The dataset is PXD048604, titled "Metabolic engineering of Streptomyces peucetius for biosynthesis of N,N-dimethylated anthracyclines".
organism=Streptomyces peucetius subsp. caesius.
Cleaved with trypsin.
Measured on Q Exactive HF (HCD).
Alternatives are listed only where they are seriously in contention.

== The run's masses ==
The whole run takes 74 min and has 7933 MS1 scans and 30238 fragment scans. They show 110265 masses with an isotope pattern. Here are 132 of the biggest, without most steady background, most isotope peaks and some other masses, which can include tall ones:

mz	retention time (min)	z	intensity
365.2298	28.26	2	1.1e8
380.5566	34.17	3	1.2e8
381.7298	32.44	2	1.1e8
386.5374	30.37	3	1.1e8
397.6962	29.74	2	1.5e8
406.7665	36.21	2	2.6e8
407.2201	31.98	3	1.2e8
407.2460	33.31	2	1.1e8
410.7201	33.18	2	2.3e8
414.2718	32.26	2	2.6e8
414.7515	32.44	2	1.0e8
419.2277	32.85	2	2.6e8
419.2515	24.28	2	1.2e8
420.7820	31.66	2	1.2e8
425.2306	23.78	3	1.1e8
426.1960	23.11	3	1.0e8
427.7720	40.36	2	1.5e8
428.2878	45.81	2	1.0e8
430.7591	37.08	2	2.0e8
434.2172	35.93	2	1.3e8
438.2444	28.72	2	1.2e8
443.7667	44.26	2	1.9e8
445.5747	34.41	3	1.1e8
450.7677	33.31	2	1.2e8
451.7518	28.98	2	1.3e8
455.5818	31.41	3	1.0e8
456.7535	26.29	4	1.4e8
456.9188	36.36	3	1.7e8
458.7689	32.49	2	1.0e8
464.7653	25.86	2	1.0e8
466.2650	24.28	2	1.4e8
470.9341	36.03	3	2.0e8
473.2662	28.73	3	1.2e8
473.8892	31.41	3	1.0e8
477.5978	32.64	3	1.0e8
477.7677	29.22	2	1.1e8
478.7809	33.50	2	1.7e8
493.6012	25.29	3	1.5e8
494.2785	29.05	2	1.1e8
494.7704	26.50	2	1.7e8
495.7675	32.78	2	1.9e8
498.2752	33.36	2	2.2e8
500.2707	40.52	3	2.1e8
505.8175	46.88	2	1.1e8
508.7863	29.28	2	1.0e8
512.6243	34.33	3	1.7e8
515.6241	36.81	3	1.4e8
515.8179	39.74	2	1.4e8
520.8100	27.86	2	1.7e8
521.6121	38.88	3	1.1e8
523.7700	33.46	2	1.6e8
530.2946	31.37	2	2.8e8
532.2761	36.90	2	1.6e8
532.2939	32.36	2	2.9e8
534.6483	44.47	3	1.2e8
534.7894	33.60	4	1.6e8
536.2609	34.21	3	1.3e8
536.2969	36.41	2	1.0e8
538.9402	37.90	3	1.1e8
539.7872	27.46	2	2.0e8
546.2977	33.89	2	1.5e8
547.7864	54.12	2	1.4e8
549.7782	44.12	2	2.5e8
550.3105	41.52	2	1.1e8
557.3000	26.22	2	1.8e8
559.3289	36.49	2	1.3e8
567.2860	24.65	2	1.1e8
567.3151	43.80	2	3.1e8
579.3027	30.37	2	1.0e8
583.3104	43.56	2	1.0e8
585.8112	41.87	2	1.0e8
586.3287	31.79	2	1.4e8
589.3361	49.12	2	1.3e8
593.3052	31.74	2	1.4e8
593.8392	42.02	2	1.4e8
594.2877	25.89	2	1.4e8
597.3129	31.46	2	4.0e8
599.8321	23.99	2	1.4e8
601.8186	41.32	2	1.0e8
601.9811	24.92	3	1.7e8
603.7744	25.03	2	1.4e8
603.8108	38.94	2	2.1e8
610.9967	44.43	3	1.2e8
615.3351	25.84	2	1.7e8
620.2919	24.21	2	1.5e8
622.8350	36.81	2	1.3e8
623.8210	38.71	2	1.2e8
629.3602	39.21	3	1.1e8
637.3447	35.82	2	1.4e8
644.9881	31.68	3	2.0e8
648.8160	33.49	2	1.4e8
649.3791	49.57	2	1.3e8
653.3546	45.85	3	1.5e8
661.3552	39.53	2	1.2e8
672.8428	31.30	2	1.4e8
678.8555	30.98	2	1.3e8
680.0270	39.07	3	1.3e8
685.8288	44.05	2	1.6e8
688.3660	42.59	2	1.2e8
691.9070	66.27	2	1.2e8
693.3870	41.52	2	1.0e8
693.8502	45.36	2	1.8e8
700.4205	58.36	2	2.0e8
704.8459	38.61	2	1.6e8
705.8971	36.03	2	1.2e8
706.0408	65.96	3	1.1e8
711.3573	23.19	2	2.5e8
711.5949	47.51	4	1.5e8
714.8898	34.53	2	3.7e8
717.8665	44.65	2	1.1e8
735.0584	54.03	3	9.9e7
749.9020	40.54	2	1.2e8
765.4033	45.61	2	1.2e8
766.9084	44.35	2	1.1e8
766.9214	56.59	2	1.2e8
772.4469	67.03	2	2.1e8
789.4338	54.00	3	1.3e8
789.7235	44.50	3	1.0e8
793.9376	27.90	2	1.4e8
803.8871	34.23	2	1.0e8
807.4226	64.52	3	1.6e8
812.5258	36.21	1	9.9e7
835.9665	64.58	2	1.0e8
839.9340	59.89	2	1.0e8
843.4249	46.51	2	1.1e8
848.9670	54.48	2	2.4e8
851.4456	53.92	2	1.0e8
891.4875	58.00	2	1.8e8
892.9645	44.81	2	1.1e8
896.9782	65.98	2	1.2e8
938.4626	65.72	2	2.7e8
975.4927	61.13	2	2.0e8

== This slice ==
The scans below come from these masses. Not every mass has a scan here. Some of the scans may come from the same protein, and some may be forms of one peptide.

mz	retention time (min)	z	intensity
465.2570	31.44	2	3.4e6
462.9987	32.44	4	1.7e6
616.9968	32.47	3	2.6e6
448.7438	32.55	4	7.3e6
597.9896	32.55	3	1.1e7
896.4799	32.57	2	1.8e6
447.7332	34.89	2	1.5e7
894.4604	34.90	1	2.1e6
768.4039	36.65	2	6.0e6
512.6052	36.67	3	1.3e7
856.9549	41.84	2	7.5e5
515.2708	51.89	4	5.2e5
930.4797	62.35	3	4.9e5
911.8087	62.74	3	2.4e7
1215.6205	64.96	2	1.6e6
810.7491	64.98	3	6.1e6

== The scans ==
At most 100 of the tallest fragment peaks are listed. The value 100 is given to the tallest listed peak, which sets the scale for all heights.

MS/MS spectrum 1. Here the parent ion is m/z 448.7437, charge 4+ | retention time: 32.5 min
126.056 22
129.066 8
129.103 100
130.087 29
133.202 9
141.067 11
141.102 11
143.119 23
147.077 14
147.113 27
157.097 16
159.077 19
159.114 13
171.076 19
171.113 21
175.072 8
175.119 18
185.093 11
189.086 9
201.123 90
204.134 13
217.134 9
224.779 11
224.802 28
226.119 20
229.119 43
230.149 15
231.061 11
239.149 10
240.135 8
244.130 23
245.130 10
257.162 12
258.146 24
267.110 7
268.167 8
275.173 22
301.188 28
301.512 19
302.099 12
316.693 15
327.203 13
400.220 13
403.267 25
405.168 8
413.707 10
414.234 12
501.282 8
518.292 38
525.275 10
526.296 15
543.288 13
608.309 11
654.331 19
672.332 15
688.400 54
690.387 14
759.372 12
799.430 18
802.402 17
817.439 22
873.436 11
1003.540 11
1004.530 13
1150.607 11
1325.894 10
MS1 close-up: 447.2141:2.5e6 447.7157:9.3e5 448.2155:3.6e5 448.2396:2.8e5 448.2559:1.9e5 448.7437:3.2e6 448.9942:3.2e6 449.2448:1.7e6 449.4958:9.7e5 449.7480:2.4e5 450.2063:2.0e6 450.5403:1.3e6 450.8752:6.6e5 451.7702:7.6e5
Putative peptide: VESPTKFSVEGIDKQK - high, 99%
From: Large ribosomal subunit protein uL6 (rplF, A0ABY6IA43)
Fragment annotation: 129.103 = y1-H2O; 130.087 = y1-NH3; 147.113 = y1; 201.123 = a2; 229.119 = b2; 257.162 = y2-H2O; 258.146 = y2-NH3; 275.173 = y2; 327.203 = internal PTK; 400.220 = y7-H2O²⁺; 403.267 = y3; 414.234 = internal SPTK; 518.292 = y4; 688.400 = y6; 690.387 = y12²⁺; 799.430 = y7-H2O; 817.439 = y7; 1003.540 = y9; 1150.607 = y10

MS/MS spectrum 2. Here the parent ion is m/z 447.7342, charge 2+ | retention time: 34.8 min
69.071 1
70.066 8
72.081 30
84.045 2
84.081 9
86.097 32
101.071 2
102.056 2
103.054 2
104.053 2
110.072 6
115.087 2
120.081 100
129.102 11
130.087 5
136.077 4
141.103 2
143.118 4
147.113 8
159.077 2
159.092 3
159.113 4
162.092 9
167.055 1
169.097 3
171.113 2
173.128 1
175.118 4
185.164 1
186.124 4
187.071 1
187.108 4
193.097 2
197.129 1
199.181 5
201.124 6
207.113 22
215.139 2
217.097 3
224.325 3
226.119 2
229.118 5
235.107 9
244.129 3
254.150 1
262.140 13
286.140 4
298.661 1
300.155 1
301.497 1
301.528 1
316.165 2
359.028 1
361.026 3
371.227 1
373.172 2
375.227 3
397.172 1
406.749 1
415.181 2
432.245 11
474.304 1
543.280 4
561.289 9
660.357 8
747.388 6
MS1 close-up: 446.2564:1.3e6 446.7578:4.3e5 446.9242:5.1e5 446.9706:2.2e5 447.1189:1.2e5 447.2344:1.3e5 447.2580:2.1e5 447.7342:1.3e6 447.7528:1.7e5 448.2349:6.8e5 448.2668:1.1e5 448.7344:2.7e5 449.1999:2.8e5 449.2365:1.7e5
Putative peptide: FSVEGIDK - high, 99%
From: Large ribosomal subunit protein uL6 (rplF, A0ABY6IA43)
Fragment annotation: 72.081 = imm. V; 84.045 = imm. E-H2O; 84.081 = imm. K-NH3; 86.097 = imm. L/I; 102.056 = imm. E; 120.081 = imm. F; 129.102 = y1-H2O; 130.087 = y1-NH3; 143.118 = internal GI-CO; 147.113 = y1; 159.077 = internal EG-CO; 159.113 = internal SV-CO; 169.097 = internal SV-H2O; 171.113 = internal GI; 187.071 = internal EG; 187.108 = internal SV; 201.124 = internal VE-CO; 207.113 = a2; 217.097 = b2-H2O; 229.118 = internal VE; 235.107 = b2; 244.129 = y2-H2O; 262.140 = y2; 286.140 = internal VEG; 300.155 = internal EGI; 316.165 = b3-H2O; 373.172 = internal SVEG; 375.227 = y3; 415.181 = internal EGID; 432.245 = y4; 543.280 = y5-H2O; 561.289 = y5; 660.357 = y6; 747.388 = y7

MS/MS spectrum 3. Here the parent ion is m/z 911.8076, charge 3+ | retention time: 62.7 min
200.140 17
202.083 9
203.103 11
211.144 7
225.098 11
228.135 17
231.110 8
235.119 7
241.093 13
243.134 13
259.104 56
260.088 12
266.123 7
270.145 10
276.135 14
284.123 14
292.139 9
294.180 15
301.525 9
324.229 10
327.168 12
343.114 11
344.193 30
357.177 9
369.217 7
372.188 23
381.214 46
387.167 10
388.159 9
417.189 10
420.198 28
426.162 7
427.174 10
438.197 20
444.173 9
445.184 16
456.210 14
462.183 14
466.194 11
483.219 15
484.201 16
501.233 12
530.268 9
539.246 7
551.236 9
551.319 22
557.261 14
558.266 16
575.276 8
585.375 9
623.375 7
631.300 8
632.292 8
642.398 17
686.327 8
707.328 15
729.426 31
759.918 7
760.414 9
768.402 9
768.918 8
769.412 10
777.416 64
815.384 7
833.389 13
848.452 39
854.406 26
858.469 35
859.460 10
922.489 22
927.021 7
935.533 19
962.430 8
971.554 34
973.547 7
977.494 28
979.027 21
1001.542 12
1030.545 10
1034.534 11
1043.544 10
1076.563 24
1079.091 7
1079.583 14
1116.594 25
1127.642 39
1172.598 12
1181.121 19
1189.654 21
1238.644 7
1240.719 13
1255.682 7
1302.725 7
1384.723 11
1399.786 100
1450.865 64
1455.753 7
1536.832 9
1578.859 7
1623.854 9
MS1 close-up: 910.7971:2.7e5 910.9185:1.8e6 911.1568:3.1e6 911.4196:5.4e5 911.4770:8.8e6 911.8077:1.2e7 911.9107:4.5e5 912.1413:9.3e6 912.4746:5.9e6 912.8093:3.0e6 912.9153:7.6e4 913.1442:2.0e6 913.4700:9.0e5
Putative peptide: GSNLEFQLGYSHPILVEAPEGISFK picked at isotope +1 - high, 99%
From: Large ribosomal subunit protein uL6 (rplF, A0ABY6IA43)
Fragment annotation: 200.140 = internal NL-CO; 202.083 = internal SN; 211.144 = internal PI; 225.098 = internal SH; 228.135 = internal NL; 231.110 = a3; 235.119 = internal HP; 241.093 = b3-H2O; 243.134 = internal LE; 259.104 = b3; 276.135 = internal FQ; 284.123 = internal PEG; 294.180 = y2; 324.229 = internal PIL; 344.193 = a4; 357.177 = internal NLE; 372.188 = b4; 381.214 = y3; 445.184 = internal GYSH; 483.219 = b5-H2O; 484.201 = b5-NH3; 501.233 = b5; 530.268 = y10-NH3²⁺; 551.319 = y5; 623.375 = internal PILVEA; 707.328 = b13-NH3²⁺; 759.918 = y14-H2O²⁺; 760.414 = y14-NH3²⁺; 768.918 = y14²⁺; 777.416 = y7; 848.452 = y8; 922.489 = y17²⁺; 977.494 = y9; 979.027 = y18²⁺; 1034.534 = y19-NH3²⁺; 1076.563 = y10; 1116.594 = y20²⁺; 1181.121 = y21²⁺; 1189.654 = y11; 1302.725 = y12; 1399.786 = y13; 1536.832 = y14

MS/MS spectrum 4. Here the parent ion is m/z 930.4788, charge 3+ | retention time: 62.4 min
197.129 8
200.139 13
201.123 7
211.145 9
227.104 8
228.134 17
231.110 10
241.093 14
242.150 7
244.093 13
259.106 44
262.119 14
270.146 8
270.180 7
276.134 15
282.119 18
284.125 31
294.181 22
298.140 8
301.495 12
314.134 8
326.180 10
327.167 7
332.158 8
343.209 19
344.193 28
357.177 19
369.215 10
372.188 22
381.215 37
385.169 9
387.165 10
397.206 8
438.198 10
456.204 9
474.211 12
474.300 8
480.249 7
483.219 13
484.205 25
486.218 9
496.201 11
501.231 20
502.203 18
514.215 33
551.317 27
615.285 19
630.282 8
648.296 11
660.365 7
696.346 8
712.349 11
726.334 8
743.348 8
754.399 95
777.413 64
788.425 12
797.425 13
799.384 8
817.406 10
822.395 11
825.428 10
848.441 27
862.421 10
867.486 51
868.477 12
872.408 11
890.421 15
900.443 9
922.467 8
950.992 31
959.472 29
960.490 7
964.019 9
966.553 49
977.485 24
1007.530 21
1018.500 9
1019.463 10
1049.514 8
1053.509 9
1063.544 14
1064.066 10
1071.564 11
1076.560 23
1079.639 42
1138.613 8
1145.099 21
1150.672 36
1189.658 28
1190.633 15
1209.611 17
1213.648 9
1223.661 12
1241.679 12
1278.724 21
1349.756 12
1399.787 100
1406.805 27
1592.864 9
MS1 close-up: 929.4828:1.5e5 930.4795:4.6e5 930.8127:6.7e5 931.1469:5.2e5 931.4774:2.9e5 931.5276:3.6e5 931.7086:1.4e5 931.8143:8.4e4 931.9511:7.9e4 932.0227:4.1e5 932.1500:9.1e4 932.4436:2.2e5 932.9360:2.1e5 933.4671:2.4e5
Putative peptide: GSNLEFQLGYSH[Carbamidomethyl]PILVEAPEGISFK - fairly high, 90%
From: Large ribosomal subunit protein uL6 (rplF, A0ABY6IA43)
Fragment annotation: 231.110 = a3; 241.093 = b3-H2O; 259.106 = b3; 284.125 = internal PEG; 294.181 = y2; 298.140 = internal EAP; 344.193 = a4; 357.177 = internal NLE; 372.188 = b4; 381.215 = y3; 397.206 = internal VEAP; 480.249 = y9-H2O²⁺; 483.219 = b5-H2O; 484.205 = b5-NH3; 501.231 = b5; 502.203 = internal GYSH[Carbamidomethyl]; 551.317 = y5; 630.282 = b6-H2O; 648.296 = b6; 777.413 = y7; 788.425 = y14-H2O²⁺; 797.425 = y14²⁺; 848.441 = y8; 872.408 = b8-NH3; 922.467 = y16²⁺; 950.992 = y17²⁺; 959.472 = y9-H2O; 977.485 = y9; 1007.530 = y18²⁺; 1071.564 = y19²⁺; 1076.560 = y10; 1145.099 = y20²⁺; 1189.658 = y11; 1209.611 = y21²⁺; 1399.787 = y13

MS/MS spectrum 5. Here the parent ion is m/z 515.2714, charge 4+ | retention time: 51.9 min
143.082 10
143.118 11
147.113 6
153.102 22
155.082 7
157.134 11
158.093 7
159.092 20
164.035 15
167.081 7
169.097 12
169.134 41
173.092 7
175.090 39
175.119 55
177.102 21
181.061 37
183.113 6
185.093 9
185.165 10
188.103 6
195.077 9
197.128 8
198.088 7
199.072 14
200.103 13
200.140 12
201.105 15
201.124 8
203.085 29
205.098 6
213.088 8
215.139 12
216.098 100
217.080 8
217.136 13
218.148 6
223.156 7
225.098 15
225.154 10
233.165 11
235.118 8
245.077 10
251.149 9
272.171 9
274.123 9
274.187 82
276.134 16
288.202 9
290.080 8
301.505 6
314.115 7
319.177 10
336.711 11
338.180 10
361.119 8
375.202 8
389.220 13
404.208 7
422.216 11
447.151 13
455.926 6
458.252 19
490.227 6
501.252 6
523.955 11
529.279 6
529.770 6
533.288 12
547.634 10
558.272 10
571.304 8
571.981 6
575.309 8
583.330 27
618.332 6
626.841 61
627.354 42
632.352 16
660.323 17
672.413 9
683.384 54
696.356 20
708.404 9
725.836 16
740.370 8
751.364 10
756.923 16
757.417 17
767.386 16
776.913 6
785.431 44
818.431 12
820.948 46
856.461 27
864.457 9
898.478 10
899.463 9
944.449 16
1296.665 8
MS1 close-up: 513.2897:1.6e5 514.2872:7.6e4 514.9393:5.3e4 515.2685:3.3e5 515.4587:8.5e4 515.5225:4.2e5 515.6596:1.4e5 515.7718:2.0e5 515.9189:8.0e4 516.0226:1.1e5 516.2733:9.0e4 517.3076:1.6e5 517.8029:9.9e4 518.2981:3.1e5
Putative peptide: SQMAAGFLSHLAGDRIEVR - high, 99%
Fragment annotation: 143.082 = internal AA; 158.093 = y1-NH3; 175.090 = internal MA-CO; 175.119 = y1; 177.102 = internal GF-CO; 183.113 = internal LS-H2O; 188.103 = a2; 198.088 = b2-H2O; 199.072 = b2-NH3; 200.103 = internal AAG; 201.124 = internal LS; 203.085 = internal MA; 205.098 = internal GF; 216.098 = b2; 223.156 = internal HL-CO; 225.098 = internal SH; 251.149 = internal HL; 274.123 = internal MAA; 274.187 = y2; 276.134 = internal AGF; 336.711 = y5²⁺; 338.180 = internal LSH; 389.220 = y10³⁺; 455.926 = y12³⁺; 458.252 = y8²⁺; 523.955 = y14³⁺; 547.634 = y15³⁺; 583.330 = y10²⁺; 618.332 = y11-NH3²⁺; 626.841 = y11²⁺; 672.413 = y5; 683.384 = y12²⁺; 756.923 = y13²⁺; 776.913 = y14-NH3²⁺; 785.431 = y14²⁺; 820.948 = y15²⁺; 856.461 = y16²⁺; 898.478 = y8-NH3

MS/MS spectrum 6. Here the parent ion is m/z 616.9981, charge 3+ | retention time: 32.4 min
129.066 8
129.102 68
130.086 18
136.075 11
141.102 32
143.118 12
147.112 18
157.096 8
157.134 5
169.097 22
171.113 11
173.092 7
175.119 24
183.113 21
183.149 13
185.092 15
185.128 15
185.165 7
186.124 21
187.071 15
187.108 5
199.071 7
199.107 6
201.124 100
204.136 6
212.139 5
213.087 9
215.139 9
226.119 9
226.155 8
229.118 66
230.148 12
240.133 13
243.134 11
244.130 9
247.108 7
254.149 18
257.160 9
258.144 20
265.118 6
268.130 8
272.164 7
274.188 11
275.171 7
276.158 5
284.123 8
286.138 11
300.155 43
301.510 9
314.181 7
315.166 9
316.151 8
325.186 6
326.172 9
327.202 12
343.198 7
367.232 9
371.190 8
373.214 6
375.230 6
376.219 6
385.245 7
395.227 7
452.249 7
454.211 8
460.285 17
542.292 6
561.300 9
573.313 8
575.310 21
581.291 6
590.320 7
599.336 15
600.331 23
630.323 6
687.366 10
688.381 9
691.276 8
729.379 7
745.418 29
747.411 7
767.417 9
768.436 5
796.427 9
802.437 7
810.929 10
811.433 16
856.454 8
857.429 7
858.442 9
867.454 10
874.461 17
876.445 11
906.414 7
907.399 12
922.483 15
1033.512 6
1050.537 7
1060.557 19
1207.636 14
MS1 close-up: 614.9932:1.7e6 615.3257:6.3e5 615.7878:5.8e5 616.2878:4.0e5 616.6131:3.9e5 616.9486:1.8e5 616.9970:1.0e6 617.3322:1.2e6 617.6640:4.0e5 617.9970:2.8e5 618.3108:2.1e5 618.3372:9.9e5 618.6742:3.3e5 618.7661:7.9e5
Against scan 1, this peptide measures about 57.03 Da heavier. Recurring here: scan 1's b2, y1 and y2. Shifted by that mass: that scan's y3 to 460.285, y4 to 575.310, y6 to 745.418, y7 to 874.461, y9 to 1060.557.
Putative peptide: VESPTKFSVEGIDK[Carbamidomethyl]QK - fairly high, 90%
From: Large ribosomal subunit protein uL6 (rplF, A0ABY6IA43)
Fragment annotation: 129.102 = y1-H2O; 130.086 = y1-NH3; 147.112 = y1; 201.124 = a2; 229.118 = b2; 257.160 = y2-H2O; 258.144 = y2-NH3; 268.130 = internal SPT-H2O; 275.171 = y2; 286.138 = internal SPT; 300.155 = internal EGI; 316.151 = b3; 327.202 = internal PTK; 373.214 = y6²⁺; 460.285 = y3; 542.292 = internal IDK[Carbamidomethyl]Q; 561.300 = internal PTKFS; 575.310 = y4; 581.291 = b11²⁺; 745.418 = y6; 767.417 = y13²⁺; 810.929 = y14²⁺; 811.433 = y14²⁺ 13C; 856.454 = y7-H2O; 857.429 = y7-NH3; 858.442 = b8-H2O; 874.461 = y7; 876.445 = b8; 1060.557 = y9; 1207.636 = y10

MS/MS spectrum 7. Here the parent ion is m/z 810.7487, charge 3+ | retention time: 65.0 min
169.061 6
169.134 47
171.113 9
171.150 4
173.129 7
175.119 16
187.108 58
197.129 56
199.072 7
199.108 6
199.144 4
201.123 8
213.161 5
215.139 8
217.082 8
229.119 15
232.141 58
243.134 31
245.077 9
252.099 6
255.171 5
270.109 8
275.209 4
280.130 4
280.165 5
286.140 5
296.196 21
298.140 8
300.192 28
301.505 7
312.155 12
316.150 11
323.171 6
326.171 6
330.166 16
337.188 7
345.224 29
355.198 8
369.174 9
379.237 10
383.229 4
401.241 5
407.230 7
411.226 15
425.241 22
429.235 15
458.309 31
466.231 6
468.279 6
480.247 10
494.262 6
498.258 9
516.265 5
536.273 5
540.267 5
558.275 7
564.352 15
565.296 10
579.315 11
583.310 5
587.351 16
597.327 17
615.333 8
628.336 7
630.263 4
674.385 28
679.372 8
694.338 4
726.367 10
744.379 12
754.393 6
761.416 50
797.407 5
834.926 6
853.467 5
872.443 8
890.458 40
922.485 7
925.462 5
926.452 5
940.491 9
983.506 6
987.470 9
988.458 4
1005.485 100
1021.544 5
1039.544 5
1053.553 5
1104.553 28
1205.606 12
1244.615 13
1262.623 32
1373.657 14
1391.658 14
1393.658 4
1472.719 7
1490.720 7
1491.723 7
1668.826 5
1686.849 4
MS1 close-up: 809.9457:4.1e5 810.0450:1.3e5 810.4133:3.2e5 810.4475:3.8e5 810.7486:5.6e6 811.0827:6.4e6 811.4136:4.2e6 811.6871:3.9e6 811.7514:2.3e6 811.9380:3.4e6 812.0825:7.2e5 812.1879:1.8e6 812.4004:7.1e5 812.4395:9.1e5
Putative peptide: SVLESVEPVVEGTVDESSEIIGR - high, 99%
Fragment annotation: 169.134 = internal PV-CO; 171.113 = internal IG; 171.150 = internal VV-CO; 173.129 = internal TV-CO; 175.119 = y1; 187.108 = b2; 197.129 = internal PV; 199.072 = internal ES-H2O; 199.144 = internal VV; 201.123 = internal TV; 213.161 = internal VL; 215.139 = internal LE-CO; 217.082 = internal ES; 229.119 = internal VE; 232.141 = y2; 243.134 = internal LE; 245.077 = internal DE; 286.140 = internal VEG; 296.196 = internal PVV; 298.140 = internal ESV-H2O; 300.192 = b3; 312.155 = internal LES-H2O; 316.150 = internal ESV; 326.171 = internal VEP; 330.166 = internal LES; 345.224 = y3; 401.241 = a4; 411.226 = b4-H2O; 425.241 = internal VEPV; 429.235 = b4; 458.309 = y4; 498.258 = b5-H2O; 516.265 = b5; 583.310 = internal PVVEGT; 587.351 = y5; 597.327 = b6-H2O; 615.333 = b6; 674.385 = y6; 726.367 = b7-H2O; 744.379 = b7; 761.416 = y7; 834.926 = y16-H2O²⁺; 872.443 = y8-H2O; 890.458 = y8; 922.485 = b9-H2O; 940.491 = b9; 987.470 = y9-H2O; 988.458 = y9-NH3; 1005.485 = y9; 1104.553 = y10; 1205.606 = y11; 1244.615 = y12-H2O; 1262.623 = y12; 1373.657 = y13-H2O; 1391.658 = y13; 1472.719 = y14-H2O; 1490.720 = y14; 1491.723 = y14 13C; 1686.849 = y16

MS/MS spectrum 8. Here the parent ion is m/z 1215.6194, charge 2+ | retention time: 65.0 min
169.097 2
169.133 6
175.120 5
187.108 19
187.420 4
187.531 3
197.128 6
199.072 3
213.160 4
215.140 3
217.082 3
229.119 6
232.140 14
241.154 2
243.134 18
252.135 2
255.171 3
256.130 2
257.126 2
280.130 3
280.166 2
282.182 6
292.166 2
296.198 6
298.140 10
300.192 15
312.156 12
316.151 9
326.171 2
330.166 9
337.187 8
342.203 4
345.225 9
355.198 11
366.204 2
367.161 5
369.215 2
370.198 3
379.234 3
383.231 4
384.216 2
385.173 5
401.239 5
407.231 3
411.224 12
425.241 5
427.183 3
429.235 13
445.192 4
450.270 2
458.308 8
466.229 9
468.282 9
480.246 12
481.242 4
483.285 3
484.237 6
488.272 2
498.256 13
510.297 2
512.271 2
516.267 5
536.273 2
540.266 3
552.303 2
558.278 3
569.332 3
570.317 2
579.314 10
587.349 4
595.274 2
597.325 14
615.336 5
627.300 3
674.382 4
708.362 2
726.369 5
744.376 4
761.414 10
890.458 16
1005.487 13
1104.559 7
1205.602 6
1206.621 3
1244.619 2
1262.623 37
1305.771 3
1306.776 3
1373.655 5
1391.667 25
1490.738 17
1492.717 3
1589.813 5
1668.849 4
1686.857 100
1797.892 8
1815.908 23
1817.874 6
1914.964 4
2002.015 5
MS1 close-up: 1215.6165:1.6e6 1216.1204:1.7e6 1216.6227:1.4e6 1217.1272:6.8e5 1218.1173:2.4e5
The same neutral mass as scan 7, in a different charge state and at about the same time. The peaks in common include scan 7's y8, y9, y10, y11, y12, y13, y14 and y16.
Putative peptide: SVLESVEPVVEGTVDESSEIIGR - high, 99%
Fragment annotation: 169.097 = b2-H2O; 169.133 = internal PV-CO; 175.120 = y1; 187.108 = b2; 197.128 = internal PV; 199.072 = internal ES-H2O; 213.160 = internal VL; 215.140 = internal LE-CO; 217.082 = internal ES; 229.119 = internal VE; 232.140 = y2; 243.134 = internal LE; 282.182 = b3-H2O; 296.198 = internal PVV; 298.140 = internal ESV-H2O; 300.192 = b3; 312.156 = internal LES-H2O; 316.151 = internal ESV; 326.171 = internal VEP; 330.166 = internal LES; 342.203 = internal VLE; 345.225 = y3; 401.239 = a4; 411.224 = b4-H2O; 425.241 = internal VEPV; 429.235 = b4; 445.192 = internal ESVE; 458.308 = y4; 488.272 = a5; 498.256 = b5-H2O; 516.267 = b5; 587.349 = y5; 597.325 = b6-H2O; 615.336 = b6; 674.382 = y6; 726.369 = b7-H2O; 744.376 = b7; 761.414 = y7; 890.458 = y8; 1005.487 = y9; 1104.559 = y10; 1205.602 = y11; 1206.621 = p-H2O²⁺; 1244.619 = y12-H2O; 1262.623 = y12; 1373.655 = y13-H2O; 1391.667 = y13; 1490.738 = y14; 1589.813 = y15; 1668.849 = y16-H2O; 1686.857 = y16; 1797.892 = y17-H2O; 1815.908 = y17; 1914.964 = y18; 2002.015 = y19

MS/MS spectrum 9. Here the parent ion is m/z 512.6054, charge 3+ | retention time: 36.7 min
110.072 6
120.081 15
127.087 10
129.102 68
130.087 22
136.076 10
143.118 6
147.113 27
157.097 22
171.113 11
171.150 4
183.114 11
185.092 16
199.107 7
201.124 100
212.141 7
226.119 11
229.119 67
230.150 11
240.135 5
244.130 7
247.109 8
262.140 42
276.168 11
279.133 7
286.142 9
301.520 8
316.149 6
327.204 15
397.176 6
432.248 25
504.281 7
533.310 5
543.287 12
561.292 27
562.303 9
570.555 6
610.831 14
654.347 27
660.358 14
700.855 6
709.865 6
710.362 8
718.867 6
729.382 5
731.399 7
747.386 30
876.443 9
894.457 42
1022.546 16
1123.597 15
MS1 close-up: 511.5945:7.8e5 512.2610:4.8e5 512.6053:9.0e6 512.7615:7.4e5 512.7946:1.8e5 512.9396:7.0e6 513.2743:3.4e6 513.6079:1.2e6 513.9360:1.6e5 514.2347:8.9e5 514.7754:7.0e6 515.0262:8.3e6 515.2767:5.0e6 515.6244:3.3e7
Against scan 1, the neutral mass is about 256.15 Da lighter. The peaks in common include that scan's b2 and y1. Shifted by that mass: that scan's y4 to 262.140 (y2 here), y6 to 432.248 (y4 here), y7 to 561.292 (y5 here), y9 to 747.386 (y7 here), y10 to 894.457 (y8 here).
Putative peptide: VESPTKFSVEGIDK - high, 99%
From: Large ribosomal subunit protein uL6 (rplF, A0ABY6IA43)
Fragment annotation: 120.081 = imm. F; 129.102 = y1-H2O; 130.087 = y1-NH3; 143.118 = internal GI-CO; 147.113 = y1; 157.097 = internal SP-CO; 171.113 = internal GI; 185.092 = internal SP; 199.107 = internal PT; 201.124 = a2; 212.141 = internal TK-H2O; 229.119 = b2; 230.150 = internal TK; 244.130 = y2-H2O; 262.140 = y2; 286.142 = internal SPT; 316.149 = b3; 327.204 = internal PTK; 432.248 = y4; 561.292 = y5; 562.303 = y10²⁺; 610.831 = y11²⁺; 654.347 = y12²⁺; 660.358 = y6; 709.865 = y13-H2O²⁺; 710.362 = y13-NH3²⁺; 718.867 = y13²⁺; 729.382 = y7-H2O; 747.386 = y7; 876.443 = b8; 894.457 = y8; 1022.546 = y9; 1123.597 = y10

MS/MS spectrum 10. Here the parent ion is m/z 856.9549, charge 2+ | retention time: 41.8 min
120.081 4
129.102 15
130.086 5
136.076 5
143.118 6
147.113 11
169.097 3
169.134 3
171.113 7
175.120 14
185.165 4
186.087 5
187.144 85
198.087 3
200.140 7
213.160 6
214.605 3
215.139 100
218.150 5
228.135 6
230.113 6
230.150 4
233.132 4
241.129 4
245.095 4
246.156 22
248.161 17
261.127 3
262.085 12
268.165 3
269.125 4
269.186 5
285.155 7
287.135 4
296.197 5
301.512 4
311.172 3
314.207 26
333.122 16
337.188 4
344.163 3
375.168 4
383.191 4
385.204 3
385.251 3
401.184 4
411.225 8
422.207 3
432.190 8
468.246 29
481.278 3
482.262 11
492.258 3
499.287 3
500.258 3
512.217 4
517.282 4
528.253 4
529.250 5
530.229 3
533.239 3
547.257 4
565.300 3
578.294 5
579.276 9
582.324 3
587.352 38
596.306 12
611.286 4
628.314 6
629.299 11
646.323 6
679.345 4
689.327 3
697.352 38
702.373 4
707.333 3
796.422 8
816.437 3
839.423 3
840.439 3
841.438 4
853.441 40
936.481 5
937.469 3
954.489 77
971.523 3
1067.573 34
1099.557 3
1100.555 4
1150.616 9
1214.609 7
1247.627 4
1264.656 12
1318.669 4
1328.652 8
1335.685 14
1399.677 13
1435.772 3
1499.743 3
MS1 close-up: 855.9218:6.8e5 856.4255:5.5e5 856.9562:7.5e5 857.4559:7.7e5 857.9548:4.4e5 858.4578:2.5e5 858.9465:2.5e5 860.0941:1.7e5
Putative peptide: TLVANM[Oxidation]ITGVTQGYTK - fairly high, 90%
From: Large ribosomal subunit protein uL6 (rplF, A0ABY6IA43)
Fragment annotation: 129.102 = y1-H2O; 130.086 = y1-NH3; 136.076 = imm. Y; 143.118 = internal VA-CO; 147.113 = y1; 171.113 = internal VA; 185.165 = internal LV-CO; 186.087 = internal AN; 187.144 = a2; 213.160 = internal LV; 215.139 = b2; 230.113 = internal TQ; 230.150 = y2-H2O; 233.132 = internal M[Oxidation]I-CO; 248.161 = y2; 261.127 = internal M[Oxidation]I; 262.085 = internal NM[Oxidation]; 269.125 = internal TQG-H2O; 285.155 = internal VAN; 287.135 = internal TQG; 296.197 = b3-H2O; 314.207 = b3; 333.122 = internal ANM[Oxidation]; 375.168 = internal NM[Oxidation]I; 411.225 = y3; 432.190 = internal VANM[Oxidation]; 468.246 = y4; 481.278 = b5-H2O; 482.262 = b5-NH3; 499.287 = b5; 578.294 = y5-H2O; 579.276 = y5-NH3; 582.324 = b6-CH4SO; 596.306 = y5; 628.314 = b6-H2O; 629.299 = b6-NH3; 646.323 = b6; 679.345 = y6-H2O; 697.352 = y6; 796.422 = y7; 853.441 = y8; 936.481 = y9-H2O; 937.469 = y9-NH3; 954.489 = y9; 1067.573 = y10; 1150.616 = y11-CH4SO; 1214.609 = y11; 1264.656 = y12-CH4SO; 1328.652 = y12; 1335.685 = y13-CH4SO

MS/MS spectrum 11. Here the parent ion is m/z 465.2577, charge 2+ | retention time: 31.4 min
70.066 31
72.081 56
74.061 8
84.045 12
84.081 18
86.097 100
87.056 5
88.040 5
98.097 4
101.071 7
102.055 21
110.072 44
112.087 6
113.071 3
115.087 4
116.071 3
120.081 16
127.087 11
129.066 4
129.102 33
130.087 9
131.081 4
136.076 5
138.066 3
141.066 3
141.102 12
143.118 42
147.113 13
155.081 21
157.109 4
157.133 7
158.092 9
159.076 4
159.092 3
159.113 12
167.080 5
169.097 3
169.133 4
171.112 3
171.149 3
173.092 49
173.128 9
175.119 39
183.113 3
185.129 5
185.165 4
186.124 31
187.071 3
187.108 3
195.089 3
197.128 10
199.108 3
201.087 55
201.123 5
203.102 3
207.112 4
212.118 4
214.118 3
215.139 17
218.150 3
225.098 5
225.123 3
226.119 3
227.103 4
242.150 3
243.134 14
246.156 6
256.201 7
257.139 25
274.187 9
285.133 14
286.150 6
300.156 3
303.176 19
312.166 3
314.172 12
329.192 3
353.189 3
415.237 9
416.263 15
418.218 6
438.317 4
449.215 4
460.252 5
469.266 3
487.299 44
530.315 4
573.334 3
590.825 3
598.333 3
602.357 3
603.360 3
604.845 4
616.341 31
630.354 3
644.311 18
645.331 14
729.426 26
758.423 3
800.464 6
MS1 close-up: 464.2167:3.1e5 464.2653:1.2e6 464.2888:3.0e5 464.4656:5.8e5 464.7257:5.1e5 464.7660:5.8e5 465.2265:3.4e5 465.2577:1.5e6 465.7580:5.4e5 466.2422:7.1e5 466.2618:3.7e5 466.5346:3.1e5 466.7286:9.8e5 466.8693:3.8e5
Putative peptide: AELEALGAR - high, 99%
Fragment annotation: 84.045 = imm. E-H2O; 86.097 = imm. L/I; 102.055 = imm. E; 112.087 = imm. R-NH3; 157.109 = y1-H2O; 158.092 = y1-NH3; 173.092 = a2; 175.119 = y1; 201.087 = b2; 242.150 = internal ALG; 246.156 = y2; 286.150 = y3-NH3; 303.176 = y3; 314.172 = b3; 416.263 = y4; 487.299 = y5; 598.333 = y6-H2O; 616.341 = y6; 729.426 = y7

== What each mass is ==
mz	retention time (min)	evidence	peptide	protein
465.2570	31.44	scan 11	AELEALGAR	-
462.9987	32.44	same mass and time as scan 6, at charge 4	VESPTKFSVEGIDK[Carbamidomethyl]QK	rplF
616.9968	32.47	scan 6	VESPTKFSVEGIDK[Carbamidomethyl]QK	rplF
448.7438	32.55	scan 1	VESPTKFSVEGIDKQK	rplF
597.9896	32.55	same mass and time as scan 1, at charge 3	VESPTKFSVEGIDKQK	rplF
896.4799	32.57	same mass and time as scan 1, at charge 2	VESPTKFSVEGIDKQK	rplF
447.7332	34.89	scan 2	FSVEGIDK	rplF
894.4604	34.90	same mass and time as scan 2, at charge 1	FSVEGIDK	rplF
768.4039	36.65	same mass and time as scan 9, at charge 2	VESPTKFSVEGIDK	rplF
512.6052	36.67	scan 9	VESPTKFSVEGIDK	rplF
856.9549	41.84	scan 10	TLVANM[Oxidation]ITGVTQGYTK	rplF
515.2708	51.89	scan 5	SQMAAGFLSHLAGDRIEVR	-
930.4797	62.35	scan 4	GSNLEFQLGYSH[Carbamidomethyl]PILVEAPEGISFK	rplF
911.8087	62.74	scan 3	GSNLEFQLGYSHPILVEAPEGISFK picked at isotope +1	rplF
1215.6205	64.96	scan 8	SVLESVEPVVEGTVDESSEIIGR	-
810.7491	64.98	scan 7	SVLESVEPVVEGTVDESSEIIGR	-

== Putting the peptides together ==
- Scans 1, 2, 3, 4, 6, 9 and 10: 5 peptides of Large ribosomal subunit protein uL6 (rplF, A0ABY6IA43). These scans cover residues 71-86 and 101-141 of its 179 residues.